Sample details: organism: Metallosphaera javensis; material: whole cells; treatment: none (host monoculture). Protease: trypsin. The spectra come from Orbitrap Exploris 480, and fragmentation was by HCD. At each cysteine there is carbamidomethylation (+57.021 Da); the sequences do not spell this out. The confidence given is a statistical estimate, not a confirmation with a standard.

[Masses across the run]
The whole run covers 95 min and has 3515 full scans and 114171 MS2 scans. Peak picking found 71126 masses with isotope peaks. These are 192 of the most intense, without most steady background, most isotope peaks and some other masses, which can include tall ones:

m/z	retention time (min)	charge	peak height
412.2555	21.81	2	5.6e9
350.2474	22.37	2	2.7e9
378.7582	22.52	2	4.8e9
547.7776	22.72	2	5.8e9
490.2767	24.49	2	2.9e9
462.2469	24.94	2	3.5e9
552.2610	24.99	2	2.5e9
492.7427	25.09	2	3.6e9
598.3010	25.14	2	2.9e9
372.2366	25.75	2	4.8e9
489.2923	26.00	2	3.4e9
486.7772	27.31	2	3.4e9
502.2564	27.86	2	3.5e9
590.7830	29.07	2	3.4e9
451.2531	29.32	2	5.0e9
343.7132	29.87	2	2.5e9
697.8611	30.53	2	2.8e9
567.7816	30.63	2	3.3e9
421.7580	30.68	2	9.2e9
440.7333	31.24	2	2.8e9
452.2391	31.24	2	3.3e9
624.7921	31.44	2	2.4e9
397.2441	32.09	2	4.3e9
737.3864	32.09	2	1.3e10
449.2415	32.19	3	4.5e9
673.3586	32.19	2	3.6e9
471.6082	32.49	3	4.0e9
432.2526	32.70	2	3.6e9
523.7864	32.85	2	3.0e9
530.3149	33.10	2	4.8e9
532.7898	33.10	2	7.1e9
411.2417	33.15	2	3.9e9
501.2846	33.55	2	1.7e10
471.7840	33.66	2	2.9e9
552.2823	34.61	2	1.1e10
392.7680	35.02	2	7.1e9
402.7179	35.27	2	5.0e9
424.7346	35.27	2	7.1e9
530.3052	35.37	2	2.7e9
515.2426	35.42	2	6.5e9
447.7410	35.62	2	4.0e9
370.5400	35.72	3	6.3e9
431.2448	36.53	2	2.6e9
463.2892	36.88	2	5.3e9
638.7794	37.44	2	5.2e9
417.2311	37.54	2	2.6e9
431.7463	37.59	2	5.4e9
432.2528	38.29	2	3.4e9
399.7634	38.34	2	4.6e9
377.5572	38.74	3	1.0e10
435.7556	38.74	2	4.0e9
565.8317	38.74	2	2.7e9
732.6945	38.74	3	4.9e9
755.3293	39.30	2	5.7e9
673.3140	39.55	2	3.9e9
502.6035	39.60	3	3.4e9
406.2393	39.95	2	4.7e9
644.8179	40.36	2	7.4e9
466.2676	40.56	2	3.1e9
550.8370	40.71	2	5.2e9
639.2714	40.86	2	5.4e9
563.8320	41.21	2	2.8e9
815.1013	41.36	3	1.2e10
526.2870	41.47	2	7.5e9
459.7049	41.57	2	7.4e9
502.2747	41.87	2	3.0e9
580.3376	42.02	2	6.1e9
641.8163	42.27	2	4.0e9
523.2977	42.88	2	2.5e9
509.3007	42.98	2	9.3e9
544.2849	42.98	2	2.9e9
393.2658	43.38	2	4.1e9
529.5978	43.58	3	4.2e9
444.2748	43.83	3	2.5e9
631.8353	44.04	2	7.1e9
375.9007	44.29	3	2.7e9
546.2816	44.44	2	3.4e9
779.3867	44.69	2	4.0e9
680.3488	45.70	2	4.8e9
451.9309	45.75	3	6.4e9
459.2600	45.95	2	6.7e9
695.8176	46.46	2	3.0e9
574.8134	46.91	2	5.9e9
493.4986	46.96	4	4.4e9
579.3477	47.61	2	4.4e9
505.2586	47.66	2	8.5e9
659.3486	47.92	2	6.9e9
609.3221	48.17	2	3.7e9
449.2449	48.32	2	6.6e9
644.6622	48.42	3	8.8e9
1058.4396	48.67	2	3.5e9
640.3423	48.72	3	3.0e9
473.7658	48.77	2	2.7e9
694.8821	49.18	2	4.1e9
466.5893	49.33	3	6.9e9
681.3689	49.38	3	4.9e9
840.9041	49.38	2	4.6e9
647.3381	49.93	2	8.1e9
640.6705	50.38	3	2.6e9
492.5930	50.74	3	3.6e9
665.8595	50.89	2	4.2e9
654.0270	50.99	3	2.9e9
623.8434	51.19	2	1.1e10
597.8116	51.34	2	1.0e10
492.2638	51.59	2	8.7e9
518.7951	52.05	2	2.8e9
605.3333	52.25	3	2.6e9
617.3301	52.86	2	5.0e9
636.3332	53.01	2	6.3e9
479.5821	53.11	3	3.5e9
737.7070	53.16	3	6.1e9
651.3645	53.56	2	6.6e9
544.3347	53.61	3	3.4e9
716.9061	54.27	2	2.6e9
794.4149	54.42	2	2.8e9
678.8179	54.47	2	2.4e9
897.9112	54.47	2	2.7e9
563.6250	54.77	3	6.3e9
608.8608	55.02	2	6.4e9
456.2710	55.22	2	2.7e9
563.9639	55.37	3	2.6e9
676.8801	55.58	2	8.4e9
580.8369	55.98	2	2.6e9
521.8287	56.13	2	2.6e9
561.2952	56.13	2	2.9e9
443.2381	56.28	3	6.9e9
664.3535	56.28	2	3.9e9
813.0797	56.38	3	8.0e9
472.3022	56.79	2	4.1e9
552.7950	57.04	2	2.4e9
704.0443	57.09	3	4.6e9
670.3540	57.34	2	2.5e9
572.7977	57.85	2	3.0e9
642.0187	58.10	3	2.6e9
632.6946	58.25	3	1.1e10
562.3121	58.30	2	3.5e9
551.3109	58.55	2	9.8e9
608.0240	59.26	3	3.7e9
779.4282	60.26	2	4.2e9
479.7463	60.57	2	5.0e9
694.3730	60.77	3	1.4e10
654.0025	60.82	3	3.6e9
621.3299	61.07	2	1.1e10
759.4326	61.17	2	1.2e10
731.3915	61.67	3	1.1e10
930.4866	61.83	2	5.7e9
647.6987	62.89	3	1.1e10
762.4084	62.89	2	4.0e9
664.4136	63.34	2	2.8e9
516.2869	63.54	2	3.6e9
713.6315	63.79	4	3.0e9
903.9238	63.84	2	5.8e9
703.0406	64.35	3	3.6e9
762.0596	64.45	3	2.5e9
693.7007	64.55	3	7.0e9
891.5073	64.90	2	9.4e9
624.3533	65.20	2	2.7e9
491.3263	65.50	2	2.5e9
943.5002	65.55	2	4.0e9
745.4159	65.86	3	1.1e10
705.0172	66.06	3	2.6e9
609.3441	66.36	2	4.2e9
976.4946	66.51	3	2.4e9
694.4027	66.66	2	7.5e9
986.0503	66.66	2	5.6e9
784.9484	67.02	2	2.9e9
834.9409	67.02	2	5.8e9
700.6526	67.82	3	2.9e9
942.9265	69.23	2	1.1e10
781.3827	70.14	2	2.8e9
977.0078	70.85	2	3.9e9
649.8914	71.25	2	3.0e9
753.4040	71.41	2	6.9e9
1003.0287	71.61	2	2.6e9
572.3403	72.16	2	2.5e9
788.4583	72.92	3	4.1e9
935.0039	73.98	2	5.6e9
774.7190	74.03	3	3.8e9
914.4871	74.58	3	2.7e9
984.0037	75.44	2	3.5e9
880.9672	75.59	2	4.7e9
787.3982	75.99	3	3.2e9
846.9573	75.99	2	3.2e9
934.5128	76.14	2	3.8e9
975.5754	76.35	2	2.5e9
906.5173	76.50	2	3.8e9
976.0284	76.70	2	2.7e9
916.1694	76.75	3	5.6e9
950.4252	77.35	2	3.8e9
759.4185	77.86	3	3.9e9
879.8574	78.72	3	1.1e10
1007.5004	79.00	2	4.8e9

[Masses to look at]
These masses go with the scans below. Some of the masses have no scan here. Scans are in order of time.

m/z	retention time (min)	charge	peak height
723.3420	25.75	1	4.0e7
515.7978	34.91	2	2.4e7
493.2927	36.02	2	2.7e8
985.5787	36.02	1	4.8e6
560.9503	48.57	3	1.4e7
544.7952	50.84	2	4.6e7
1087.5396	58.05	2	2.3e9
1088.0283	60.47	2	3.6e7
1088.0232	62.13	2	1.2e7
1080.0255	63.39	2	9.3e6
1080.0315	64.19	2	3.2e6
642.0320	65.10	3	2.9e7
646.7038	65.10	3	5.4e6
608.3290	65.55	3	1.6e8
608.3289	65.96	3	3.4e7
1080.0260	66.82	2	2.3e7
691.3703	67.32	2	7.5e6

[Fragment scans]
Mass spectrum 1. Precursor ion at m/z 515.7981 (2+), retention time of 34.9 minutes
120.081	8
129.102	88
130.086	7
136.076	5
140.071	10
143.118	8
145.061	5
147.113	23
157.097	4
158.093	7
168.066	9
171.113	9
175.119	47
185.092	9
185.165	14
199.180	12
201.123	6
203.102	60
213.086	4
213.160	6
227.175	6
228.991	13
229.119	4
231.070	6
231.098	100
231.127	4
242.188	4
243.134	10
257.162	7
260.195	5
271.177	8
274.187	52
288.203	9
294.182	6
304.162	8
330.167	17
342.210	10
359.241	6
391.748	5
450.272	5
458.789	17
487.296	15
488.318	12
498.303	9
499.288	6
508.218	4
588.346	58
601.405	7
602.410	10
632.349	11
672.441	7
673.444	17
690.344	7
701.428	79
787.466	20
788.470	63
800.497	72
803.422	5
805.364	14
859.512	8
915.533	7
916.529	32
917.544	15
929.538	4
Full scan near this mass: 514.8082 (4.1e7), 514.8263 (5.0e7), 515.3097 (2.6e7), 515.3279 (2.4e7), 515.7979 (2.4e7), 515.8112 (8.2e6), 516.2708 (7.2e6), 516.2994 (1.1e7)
Peak annotations:
175.119 → y1
288.203 → y2
359.241 → y3
487.296 → y4
588.346 → y5
701.428 → y6
800.497 → y7
929.538 → y8
231.098 → b2
330.167 → b3
158.093 → y1-NH3
271.177 → y2-NH3
342.210 → y3-NH3
391.748 → y7-H2O²⁺
213.086 → b2-H2O
203.102 → a2
185.165 → internal-VL-CO
201.123 → internal-EV-CO
213.160 → internal-VL
229.119 → internal-EV
Interpretation: TEVLTQALR [secure]

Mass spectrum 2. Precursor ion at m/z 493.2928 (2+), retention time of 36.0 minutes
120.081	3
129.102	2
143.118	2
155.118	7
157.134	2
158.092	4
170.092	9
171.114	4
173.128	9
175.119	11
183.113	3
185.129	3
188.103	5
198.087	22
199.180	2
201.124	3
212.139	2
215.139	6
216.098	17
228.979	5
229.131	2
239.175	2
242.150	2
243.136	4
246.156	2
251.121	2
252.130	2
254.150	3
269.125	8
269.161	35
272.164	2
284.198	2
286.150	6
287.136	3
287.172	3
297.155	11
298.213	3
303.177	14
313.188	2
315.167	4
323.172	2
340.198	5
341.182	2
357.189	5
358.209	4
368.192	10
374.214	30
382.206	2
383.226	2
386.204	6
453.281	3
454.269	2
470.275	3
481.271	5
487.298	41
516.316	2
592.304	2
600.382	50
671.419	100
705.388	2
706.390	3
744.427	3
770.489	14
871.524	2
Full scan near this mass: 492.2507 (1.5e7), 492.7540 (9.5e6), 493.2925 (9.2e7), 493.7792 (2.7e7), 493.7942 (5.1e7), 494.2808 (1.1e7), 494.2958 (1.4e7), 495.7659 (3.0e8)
Peak annotations:
175.119 → y1
246.156 → y2
303.177 → y3
374.214 → y4
487.298 → y5
600.382 → y6
671.419 → y7
770.489 → y8
216.098 → b3
315.167 → b4
386.204 → b5
158.092 → y1-NH3
229.131 → y2-NH3
286.150 → y3-NH3
357.189 → y4-NH3
470.275 → y5-NH3
198.087 → b3-H2O
297.155 → b4-H2O
368.192 → b5-H2O
188.103 → a3
287.172 → a4
358.209 → a5
143.118 → internal-VA-CO
157.134 → internal-AL-CO
171.114 → internal-VA
173.128 → internal-TV-CO
183.113 → internal-TV-H2O
185.129 → internal-AL
201.124 → internal-TV
242.150 → internal-LAG
284.198 → internal-VAL
298.213 → internal-ALL
313.188 → internal-LAGA
Interpretation: GGTVALLAGAR [secure]

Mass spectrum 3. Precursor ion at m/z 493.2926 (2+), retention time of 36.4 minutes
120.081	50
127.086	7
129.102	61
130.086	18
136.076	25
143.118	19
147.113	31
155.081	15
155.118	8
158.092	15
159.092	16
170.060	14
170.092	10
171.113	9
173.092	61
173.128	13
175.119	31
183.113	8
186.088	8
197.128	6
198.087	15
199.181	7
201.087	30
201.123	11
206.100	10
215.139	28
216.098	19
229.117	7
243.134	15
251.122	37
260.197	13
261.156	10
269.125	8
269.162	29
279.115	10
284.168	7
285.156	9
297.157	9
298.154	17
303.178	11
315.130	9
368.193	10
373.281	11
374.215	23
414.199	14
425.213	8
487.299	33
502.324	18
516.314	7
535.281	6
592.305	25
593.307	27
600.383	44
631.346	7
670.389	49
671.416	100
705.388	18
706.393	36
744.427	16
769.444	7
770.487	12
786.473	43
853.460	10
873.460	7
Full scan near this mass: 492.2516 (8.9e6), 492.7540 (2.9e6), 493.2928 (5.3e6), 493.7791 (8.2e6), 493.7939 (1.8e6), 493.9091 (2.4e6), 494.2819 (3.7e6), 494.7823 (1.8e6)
The same precursor as scan 2 and at about the same time. The peaks in common include that scan's b3, y1, y3, y4, y5, y6, y7 and y8.
Peak annotations:
175.119 → y1
303.178 → y3
374.215 → y4
487.299 → y5
600.383 → y6
671.416 → y7
770.487 → y8
216.098 → b3
158.092 → y1-NH3
198.087 → b3-H2O
297.157 → b4-H2O
368.193 → b5-H2O
Interpretation: GGTVALLAGAR [secure]

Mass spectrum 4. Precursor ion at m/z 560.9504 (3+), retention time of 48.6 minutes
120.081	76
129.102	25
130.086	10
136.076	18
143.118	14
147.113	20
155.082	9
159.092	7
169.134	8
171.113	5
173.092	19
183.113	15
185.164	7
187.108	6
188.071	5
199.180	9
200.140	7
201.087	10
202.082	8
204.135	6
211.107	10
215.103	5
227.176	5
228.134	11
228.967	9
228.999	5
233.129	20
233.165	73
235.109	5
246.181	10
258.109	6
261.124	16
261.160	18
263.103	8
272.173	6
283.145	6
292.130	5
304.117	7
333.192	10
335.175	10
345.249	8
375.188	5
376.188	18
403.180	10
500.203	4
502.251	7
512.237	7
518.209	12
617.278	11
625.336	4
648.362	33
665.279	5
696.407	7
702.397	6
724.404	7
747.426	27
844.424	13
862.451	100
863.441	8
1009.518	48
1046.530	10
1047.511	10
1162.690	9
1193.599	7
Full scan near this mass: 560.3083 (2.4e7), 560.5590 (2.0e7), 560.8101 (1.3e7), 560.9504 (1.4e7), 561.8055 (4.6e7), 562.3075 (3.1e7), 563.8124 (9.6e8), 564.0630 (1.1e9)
Peak annotations:
147.113 → y1
204.135 → y3²⁺
702.397 → y6
1046.530 → y9
1193.599 → y10
228.134 → b2
129.102 → y1-H2O
130.086 → y1-NH3
211.107 → b2-NH3
200.140 → a2
120.081 → Imm-F
136.076 → Imm-Y
Interpretation: LNPYFSEQASHFLK [probable]
Likely interfering peptide: IFDVSTDVVK/2 at m/z 561.81, with y2 246.181, b2 261.160, y3 345.249, b3 376.188, y6 648.362, y7 747.426, y8 862.451, y9 1009.518

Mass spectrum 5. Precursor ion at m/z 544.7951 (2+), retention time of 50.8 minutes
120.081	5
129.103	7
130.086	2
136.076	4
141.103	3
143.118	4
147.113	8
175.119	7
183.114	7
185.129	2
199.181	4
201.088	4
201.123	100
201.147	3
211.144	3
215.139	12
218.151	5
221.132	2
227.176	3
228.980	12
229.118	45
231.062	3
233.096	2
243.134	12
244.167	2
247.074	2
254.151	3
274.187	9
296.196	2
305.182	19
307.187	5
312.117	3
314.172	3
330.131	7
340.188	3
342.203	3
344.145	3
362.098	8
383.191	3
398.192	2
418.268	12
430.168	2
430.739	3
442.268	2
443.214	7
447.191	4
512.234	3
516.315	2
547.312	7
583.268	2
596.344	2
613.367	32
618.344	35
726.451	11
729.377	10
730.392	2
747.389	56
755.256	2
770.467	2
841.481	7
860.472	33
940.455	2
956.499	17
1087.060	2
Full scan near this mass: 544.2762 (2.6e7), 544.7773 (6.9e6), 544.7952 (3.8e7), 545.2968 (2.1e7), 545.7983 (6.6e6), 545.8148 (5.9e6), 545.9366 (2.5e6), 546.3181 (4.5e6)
Peak annotations:
147.113 → y1
218.151 → y2
305.182 → y3
418.268 → y4
547.312 → y5
618.344 → y6
747.389 → y7
860.472 → y8
430.739 → y8²⁺
229.118 → b2
342.203 → b3
129.103 → y1-H2O
130.086 → y1-NH3
729.377 → y7-H2O
201.123 → a2
199.181 → internal-LI-CO
201.088 → internal-EA
215.139 → internal-IE-CO
227.176 → internal-LI
243.134 → internal-IE
312.117 → internal-EAE-H2O
314.172 → internal-IEA
330.131 → internal-EAE
443.214 → internal-IEAE
Interpretation: DLIEAELSAK [secure]

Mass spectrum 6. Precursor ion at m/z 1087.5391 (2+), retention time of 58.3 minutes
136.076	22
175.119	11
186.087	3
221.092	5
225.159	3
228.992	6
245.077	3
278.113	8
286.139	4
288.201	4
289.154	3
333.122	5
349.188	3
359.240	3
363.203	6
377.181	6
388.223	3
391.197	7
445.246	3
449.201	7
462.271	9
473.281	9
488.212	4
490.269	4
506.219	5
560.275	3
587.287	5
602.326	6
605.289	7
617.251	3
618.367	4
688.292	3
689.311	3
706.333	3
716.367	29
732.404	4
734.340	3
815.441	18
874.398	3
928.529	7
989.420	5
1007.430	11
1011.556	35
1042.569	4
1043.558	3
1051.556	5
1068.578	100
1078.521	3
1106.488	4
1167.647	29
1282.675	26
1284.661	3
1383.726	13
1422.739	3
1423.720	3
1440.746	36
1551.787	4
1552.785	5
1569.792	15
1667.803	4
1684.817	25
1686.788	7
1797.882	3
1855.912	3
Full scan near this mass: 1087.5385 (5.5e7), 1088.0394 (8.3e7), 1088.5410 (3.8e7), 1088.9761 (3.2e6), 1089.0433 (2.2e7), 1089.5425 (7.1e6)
Peak annotations:
618.367 → y6
732.404 → y7
928.529 → y9
1042.569 → y10
186.087 → b2
333.122 → b3
1423.720 → y14-H2O
1078.521 → parent-H2O²⁺
Interpretation: GQM(ox)LTADDNGINPVNGPFGIK [uncertain]

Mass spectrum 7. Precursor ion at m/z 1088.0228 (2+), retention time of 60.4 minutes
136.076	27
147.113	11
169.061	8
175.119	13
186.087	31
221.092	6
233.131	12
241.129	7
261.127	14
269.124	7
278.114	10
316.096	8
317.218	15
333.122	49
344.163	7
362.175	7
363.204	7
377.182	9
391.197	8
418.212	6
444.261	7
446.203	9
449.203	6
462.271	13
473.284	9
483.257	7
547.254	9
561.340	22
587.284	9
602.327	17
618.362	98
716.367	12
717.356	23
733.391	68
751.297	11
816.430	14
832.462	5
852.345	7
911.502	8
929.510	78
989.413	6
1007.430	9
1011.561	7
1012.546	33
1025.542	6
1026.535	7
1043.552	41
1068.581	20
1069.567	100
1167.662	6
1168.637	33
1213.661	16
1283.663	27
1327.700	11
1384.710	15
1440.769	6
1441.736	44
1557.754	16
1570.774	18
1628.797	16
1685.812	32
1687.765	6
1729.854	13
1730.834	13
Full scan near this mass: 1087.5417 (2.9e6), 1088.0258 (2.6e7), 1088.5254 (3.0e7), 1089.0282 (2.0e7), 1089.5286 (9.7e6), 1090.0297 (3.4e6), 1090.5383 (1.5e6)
Peak annotations:
147.113 → y1
317.218 → y3
561.340 → y5
618.362 → y6
733.391 → y7
832.462 → y8
929.510 → y9
1043.552 → y10
1213.661 → y12
1327.700 → y13
1557.754 → y15
1628.797 → y16
1729.854 → y17
186.087 → b2
333.122 → b3
446.203 → b4
547.254 → b5
716.367 → y7-NH3
1026.535 → y10-NH3
169.061 → b2-NH3
269.124 → b3-CH4SO
316.096 → b3-NH3
483.257 → b5-CH4SO
418.212 → a4
233.131 → internal-M(ox)L-CO
261.127 → internal-M(ox)L
344.163 → internal-M(ox)LT-H2O
362.175 → internal-M(ox)LT
Interpretation: GQM(ox)LTADDNGINPVN(deam)GPFGIK [secure]

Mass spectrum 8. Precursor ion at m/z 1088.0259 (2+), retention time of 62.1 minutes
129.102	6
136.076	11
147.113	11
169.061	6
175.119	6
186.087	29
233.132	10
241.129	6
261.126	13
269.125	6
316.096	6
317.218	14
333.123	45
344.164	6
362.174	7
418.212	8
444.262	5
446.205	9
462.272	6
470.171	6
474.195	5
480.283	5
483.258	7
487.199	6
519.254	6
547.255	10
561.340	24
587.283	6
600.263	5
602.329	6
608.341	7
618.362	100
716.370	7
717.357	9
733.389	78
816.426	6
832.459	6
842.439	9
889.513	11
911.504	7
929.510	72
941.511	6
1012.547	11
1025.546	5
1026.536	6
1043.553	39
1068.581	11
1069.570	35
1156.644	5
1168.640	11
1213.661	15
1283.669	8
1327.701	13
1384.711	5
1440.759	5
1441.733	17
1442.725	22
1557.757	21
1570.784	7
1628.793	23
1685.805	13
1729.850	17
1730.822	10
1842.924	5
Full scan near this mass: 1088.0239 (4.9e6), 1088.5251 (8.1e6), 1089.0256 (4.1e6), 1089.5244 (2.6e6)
The same precursor as scan 7, but 2 min later. Recurring here: that scan's y8, y9, y10, y12, y13, y15, y16 and y17.
Peak annotations:
147.113 → y1
317.218 → y3
561.340 → y5
618.362 → y6
733.389 → y7
832.459 → y8
929.510 → y9
1043.553 → y10
1156.644 → y11
1213.661 → y12
1327.701 → y13
1442.725 → y14
1557.757 → y15
1628.793 → y16
1729.850 → y17
1842.924 → y18
186.087 → b2
333.123 → b3
446.205 → b4
547.255 → b5
129.102 → y1-H2O
1026.536 → y10-NH3
169.061 → b2-NH3
269.125 → b3-CH4SO
316.096 → b3-NH3
483.258 → b5-CH4SO
418.212 → a4
233.132 → internal-M(ox)L-CO
261.126 → internal-M(ox)L
344.164 → internal-M(ox)LT-H2O
362.174 → internal-M(ox)LT
Interpretation: GQM(ox)LTADDNGINPVN(deam)GPFGIK [secure]

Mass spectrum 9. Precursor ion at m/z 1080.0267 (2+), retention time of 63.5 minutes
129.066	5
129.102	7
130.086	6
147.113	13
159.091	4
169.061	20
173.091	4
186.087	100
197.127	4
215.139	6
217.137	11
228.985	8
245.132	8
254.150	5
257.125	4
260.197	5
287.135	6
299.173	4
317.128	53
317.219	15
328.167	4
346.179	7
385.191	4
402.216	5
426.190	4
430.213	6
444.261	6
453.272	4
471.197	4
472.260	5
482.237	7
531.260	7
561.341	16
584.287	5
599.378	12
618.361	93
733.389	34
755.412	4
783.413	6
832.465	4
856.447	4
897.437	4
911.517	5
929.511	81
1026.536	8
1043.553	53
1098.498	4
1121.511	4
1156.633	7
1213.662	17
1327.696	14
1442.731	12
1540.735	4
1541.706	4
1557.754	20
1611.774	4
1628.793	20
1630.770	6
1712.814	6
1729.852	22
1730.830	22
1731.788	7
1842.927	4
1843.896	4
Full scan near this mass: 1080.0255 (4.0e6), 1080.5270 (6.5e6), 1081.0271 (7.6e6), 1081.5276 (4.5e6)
Compared with scan 7, this peptide measures about 15.99 Da lighter. The peaks in common include scan 7's y8, y9, y10, y12, y13, y15, y16 and y17. Shifted by that mass: scan 7's b3 to 317.128, b4 to 430.213, b5 to 531.260.
Peak annotations:
147.113 → y1
260.197 → y2
317.219 → y3
561.341 → y5
618.361 → y6
733.389 → y7
832.465 → y8
929.511 → y9
1043.553 → y10
1156.633 → y11
1213.662 → y12
1327.696 → y13
1442.731 → y14
1557.754 → y15
1628.793 → y16
1729.852 → y17
1842.927 → y18
186.087 → b2
317.128 → b3
430.213 → b4
531.260 → b5
1541.706 → b15
129.102 → y1-H2O
130.086 → y1-NH3
1026.536 → y10-NH3
1540.735 → y15-NH3
1611.774 → y16-NH3
1712.814 → y17-NH3
169.061 → b2-NH3
584.287 → b6-H2O
1098.498 → b11-H2O
402.216 → a4
173.091 → internal-TA
197.127 → internal-PV
215.139 → internal-LT
217.137 → internal-ML-CO
245.132 → internal-ML
328.167 → internal-MLT-H2O
346.179 → internal-MLT
Interpretation: GQMLTADDNGINPVN(deam)GPFGIK [secure]

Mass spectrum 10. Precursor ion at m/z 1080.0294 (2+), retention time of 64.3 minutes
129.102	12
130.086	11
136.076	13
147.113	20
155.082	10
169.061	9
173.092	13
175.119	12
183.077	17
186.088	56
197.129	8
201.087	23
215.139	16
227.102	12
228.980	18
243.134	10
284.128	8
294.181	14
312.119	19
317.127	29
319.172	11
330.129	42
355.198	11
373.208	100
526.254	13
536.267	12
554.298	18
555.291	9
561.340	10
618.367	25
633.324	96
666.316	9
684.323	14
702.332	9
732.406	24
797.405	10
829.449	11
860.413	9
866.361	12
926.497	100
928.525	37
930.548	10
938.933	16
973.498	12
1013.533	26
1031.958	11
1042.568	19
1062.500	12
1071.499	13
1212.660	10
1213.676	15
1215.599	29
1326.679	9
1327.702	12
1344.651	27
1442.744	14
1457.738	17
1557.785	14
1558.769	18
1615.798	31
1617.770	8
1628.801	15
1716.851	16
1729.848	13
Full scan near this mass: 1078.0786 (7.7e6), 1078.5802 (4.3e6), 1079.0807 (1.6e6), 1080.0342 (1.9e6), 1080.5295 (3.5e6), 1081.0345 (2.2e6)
The same precursor as scan 9. A modification may sit on another residue here, which would move the fragments between the two sites. The peaks in common include that scan's b3, y1, y5, y6, y13, y14, y16 and y17.
Peak annotations:
147.113 → y1
561.340 → y5
618.367 → y6
732.406 → y7
928.525 → y9
1042.568 → y10
1212.660 → y12
1327.702 → y13
1442.744 → y14
1628.801 → y16
1729.848 → y17
186.088 → b2
317.127 → b3
129.102 → y1-H2O
130.086 → y1-NH3
169.061 → b2-NH3
1071.499 → parent-NH3²⁺
Interpretation: GQMLTADDN(deam)GINPVNGPFGIK [probable]

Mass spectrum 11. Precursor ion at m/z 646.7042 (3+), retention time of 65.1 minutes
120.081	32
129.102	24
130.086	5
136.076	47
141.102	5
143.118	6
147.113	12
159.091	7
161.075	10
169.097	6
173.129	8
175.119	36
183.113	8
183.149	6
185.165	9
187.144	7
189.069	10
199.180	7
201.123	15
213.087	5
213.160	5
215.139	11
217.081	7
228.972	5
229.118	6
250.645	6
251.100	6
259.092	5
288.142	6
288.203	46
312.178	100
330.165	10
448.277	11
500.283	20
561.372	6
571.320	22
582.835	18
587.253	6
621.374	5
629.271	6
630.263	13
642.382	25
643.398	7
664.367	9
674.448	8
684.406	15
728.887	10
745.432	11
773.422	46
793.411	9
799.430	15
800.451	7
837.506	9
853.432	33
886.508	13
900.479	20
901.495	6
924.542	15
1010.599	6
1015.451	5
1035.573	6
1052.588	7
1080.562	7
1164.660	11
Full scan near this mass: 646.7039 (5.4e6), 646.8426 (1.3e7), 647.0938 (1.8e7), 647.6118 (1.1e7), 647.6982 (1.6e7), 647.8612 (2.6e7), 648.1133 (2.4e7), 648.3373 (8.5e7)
Peak annotations:
147.113 → y1
448.277 → y4
674.448 → y6
837.506 → y7
924.542 → y8
642.382 → b6
773.422 → b7
886.508 → b8
129.102 → y1-H2O
130.086 → y1-NH3
1035.573 → y9-NH3
745.432 → a7
136.076 → Imm-Y
Interpretation: K(me)VLSE(me)GMLQSYLISTLK [favoured]

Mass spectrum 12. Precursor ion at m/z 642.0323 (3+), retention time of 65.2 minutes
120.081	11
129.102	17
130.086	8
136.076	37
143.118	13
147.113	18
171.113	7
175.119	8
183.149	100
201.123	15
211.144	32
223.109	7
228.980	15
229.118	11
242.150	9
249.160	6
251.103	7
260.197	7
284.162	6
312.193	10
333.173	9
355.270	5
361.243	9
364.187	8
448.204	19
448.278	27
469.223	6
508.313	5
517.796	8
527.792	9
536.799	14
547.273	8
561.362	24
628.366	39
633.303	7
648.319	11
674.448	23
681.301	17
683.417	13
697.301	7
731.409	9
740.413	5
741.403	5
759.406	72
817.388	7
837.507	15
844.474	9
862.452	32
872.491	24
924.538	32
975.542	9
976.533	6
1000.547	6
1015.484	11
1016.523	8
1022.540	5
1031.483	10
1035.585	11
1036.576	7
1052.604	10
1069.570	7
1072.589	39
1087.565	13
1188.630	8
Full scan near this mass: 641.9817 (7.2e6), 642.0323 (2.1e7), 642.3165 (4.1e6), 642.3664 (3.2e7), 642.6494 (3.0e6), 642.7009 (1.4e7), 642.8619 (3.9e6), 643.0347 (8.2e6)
Peak annotations:
147.113 → y1
260.197 → y2
361.243 → y3
448.278 → y4
561.362 → y5
674.448 → y6
837.507 → y7
924.538 → y8
1052.604 → y9
355.270 → b3
628.366 → b6
759.406 → b7
872.491 → b8
1000.547 → b9
1087.565 → b10
129.102 → y1-H2O
130.086 → y1-NH3
1035.585 → y9-NH3
517.796 → y9-H2O²⁺
741.403 → b7-H2O
1069.570 → b10-H2O
731.409 → a7
201.123 → internal-LS
223.109 → internal-SY-CO
242.150 → internal-LQ
251.103 → internal-SY
364.187 → internal-SYL
136.076 → Imm-Y
Interpretation: K(me)VLSEGMLQSYLISTLK [probable]

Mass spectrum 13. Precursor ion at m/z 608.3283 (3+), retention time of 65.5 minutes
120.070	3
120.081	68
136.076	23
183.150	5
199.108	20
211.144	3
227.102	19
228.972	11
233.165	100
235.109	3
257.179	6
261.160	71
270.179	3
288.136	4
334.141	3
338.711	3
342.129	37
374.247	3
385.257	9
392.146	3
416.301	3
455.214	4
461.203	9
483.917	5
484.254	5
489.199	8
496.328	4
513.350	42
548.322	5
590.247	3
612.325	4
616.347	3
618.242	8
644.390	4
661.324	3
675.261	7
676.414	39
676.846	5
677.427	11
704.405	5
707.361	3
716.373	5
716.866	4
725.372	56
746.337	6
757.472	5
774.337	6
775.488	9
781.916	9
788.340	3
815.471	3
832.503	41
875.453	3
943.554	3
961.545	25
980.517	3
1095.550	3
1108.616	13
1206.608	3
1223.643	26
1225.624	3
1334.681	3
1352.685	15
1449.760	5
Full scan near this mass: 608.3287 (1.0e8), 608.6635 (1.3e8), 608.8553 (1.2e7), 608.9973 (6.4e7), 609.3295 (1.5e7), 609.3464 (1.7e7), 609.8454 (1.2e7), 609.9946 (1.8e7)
Peak annotations:
416.301 → y3
513.350 → y4
257.179 → y4²⁺
676.414 → y5
338.711 → y5²⁺
775.488 → y6
832.503 → y7
961.545 → y8
1108.616 → y9
1223.643 → y10
612.325 → y10²⁺
1352.685 → y11
676.846 → y11²⁺
725.372 → y12²⁺
483.917 → y12³⁺
781.916 → y13²⁺
261.160 → b2
374.247 → b3
496.328 → y4-NH3
815.471 → y7-NH3
1206.608 → y10-NH3
1334.681 → y11-H2O
716.373 → y12-H2O²⁺
716.866 → y12-NH3²⁺
233.165 → a2
183.150 → internal-LP-CO
199.108 → internal-PE-CO
211.144 → internal-LP
227.102 → internal-PE
334.141 → internal-FEG
342.129 → internal-PED
392.146 → internal-EDF
455.214 → internal-LPED
489.199 → internal-PEDF
618.242 → internal-PEDFE
675.261 → internal-PEDFEG
120.081 → Imm-F
136.076 → Imm-Y
484.254 → y12³⁺ isotope
Interpretation: LFLPEDFEGVYPLRK [secure]

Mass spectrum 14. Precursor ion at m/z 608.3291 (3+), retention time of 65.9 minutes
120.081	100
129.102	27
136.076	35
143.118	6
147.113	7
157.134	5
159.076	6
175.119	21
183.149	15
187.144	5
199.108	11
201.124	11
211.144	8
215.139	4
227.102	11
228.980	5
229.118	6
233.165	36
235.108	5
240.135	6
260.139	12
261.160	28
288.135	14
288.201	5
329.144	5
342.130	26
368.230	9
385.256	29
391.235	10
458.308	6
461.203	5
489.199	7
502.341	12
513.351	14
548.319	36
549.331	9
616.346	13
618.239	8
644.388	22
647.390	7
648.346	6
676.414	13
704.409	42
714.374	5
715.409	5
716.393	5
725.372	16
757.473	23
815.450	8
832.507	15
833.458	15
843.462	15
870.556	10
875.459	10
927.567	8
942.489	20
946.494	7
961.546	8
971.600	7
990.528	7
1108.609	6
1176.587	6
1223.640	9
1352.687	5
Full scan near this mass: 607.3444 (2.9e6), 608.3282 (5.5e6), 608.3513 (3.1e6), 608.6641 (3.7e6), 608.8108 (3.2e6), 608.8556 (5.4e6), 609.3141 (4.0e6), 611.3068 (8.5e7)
Same precursor as scan 13 and at about the same time. Recurring here: scan 13's y4, y5, y7, y8, y9, y10, y11 and y12²⁺.
Peak annotations:
147.113 → y1
513.351 → y4
676.414 → y5
832.507 → y7
961.546 → y8
1108.609 → y9
1223.640 → y10
1352.687 → y11
725.372 → y12²⁺
261.160 → b2
129.102 → y1-H2O
233.165 → a2
342.130 → internal-PED
489.199 → internal-PEDF
618.239 → internal-PEDFE
120.081 → Imm-F
136.076 → Imm-Y
Interpretation: LFLPEDFEGVYPLRK [secure]

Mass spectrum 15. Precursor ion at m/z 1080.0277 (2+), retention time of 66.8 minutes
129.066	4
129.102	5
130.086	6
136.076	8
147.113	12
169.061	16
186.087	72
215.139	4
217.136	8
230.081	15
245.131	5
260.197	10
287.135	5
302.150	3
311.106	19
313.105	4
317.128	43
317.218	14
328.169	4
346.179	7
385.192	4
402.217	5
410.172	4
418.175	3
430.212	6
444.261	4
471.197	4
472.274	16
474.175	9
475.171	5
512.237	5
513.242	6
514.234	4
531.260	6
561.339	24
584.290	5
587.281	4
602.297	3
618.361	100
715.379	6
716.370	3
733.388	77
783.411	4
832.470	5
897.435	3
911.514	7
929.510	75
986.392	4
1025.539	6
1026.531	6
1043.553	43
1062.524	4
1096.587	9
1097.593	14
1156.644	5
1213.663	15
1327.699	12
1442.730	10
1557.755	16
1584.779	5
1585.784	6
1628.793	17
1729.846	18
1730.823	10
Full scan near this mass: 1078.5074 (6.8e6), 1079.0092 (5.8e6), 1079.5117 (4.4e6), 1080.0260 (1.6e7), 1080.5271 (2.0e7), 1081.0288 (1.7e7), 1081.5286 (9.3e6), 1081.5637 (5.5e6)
Same precursor as scan 9, but 3 min later. The peaks in common include that scan's y10, y11, y12, y13, y14, y15, y16 and y17.
Peak annotations:
147.113 → y1
260.197 → y2
317.218 → y3
561.339 → y5
618.361 → y6
733.388 → y7
929.510 → y9
1043.553 → y10
1156.644 → y11
1213.663 → y12
1327.699 → y13
1442.730 → y14
1557.755 → y15
1628.793 → y16
1729.846 → y17
186.087 → b2
317.128 → b3
430.212 → b4
531.260 → b5
602.297 → b6
129.102 → y1-H2O
130.086 → y1-NH3
1026.531 → y10-NH3
169.061 → b2-NH3
514.234 → b5-NH3
584.290 → b6-H2O
986.392 → b10-NH3
402.217 → a4
215.139 → internal-LT
217.136 → internal-ML-CO
245.131 → internal-ML
302.150 → internal-GPF
328.169 → internal-MLT-H2O
346.179 → internal-MLT
Interpretation: GQMLTADDNGINPVN(deam)GPFGIK [secure]

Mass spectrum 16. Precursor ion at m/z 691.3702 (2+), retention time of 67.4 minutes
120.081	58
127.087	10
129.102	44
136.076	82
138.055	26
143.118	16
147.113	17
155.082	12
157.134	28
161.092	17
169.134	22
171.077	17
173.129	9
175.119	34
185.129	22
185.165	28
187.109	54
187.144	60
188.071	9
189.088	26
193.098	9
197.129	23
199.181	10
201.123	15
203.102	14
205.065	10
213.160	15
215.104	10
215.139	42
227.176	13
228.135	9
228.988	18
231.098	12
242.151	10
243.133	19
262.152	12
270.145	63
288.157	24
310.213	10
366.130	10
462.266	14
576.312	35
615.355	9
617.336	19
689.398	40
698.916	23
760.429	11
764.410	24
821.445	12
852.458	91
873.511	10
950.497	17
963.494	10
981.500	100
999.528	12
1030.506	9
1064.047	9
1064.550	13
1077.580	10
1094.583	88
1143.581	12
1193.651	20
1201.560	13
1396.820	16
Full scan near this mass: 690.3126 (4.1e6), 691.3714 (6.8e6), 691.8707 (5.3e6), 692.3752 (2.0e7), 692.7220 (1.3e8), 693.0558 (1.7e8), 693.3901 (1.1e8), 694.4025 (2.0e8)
Peak annotations:
175.119 → y1
262.152 → y2
462.266 → y4
576.312 → y5
689.398 → y6
852.458 → y7
981.500 → y8
1094.583 → y9
1193.651 → y10
189.088 → b2
288.157 → b3
963.494 → y8-H2O
171.077 → b2-H2O
270.145 → b3-H2O
161.092 → a2
173.129 → internal-SI-CO
185.165 → internal-VL-CO
187.109 → internal-SV
201.123 → internal-SI
213.160 → internal-VL
215.139 → internal-LE-CO
228.135 → internal-LN
243.133 → internal-LE
136.076 → Imm-Y
Interpretation: TSVLEYLNSISR [secure]

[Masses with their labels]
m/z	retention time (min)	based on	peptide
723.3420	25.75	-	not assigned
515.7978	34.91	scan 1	TEVLTQALR
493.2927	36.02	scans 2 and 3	GGTVALLAGAR
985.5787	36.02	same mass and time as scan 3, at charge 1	GGTVALLAGAR
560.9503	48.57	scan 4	LNPYFSEQASHFLK
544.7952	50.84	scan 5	DLIEAELSAK
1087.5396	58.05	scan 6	GQM(ox)LTADDNGINPVNGPFGIK (uncertain)
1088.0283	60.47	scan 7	GQM(ox)LTADDNGINPVN(deam)GPFGIK
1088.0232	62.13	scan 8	GQM(ox)LTADDNGINPVN(deam)GPFGIK
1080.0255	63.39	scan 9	GQMLTADDNGINPVN(deam)GPFGIK
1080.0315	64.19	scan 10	GQMLTADDN(deam)GINPVNGPFGIK
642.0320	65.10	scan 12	K(me)VLSEGMLQSYLISTLK
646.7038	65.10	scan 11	K(me)VLSE(me)GMLQSYLISTLK (uncertain)
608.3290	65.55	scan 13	LFLPEDFEGVYPLRK
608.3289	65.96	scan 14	LFLPEDFEGVYPLRK
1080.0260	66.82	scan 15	GQMLTADDNGINPVN(deam)GPFGIK
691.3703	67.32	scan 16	TSVLEYLNSISR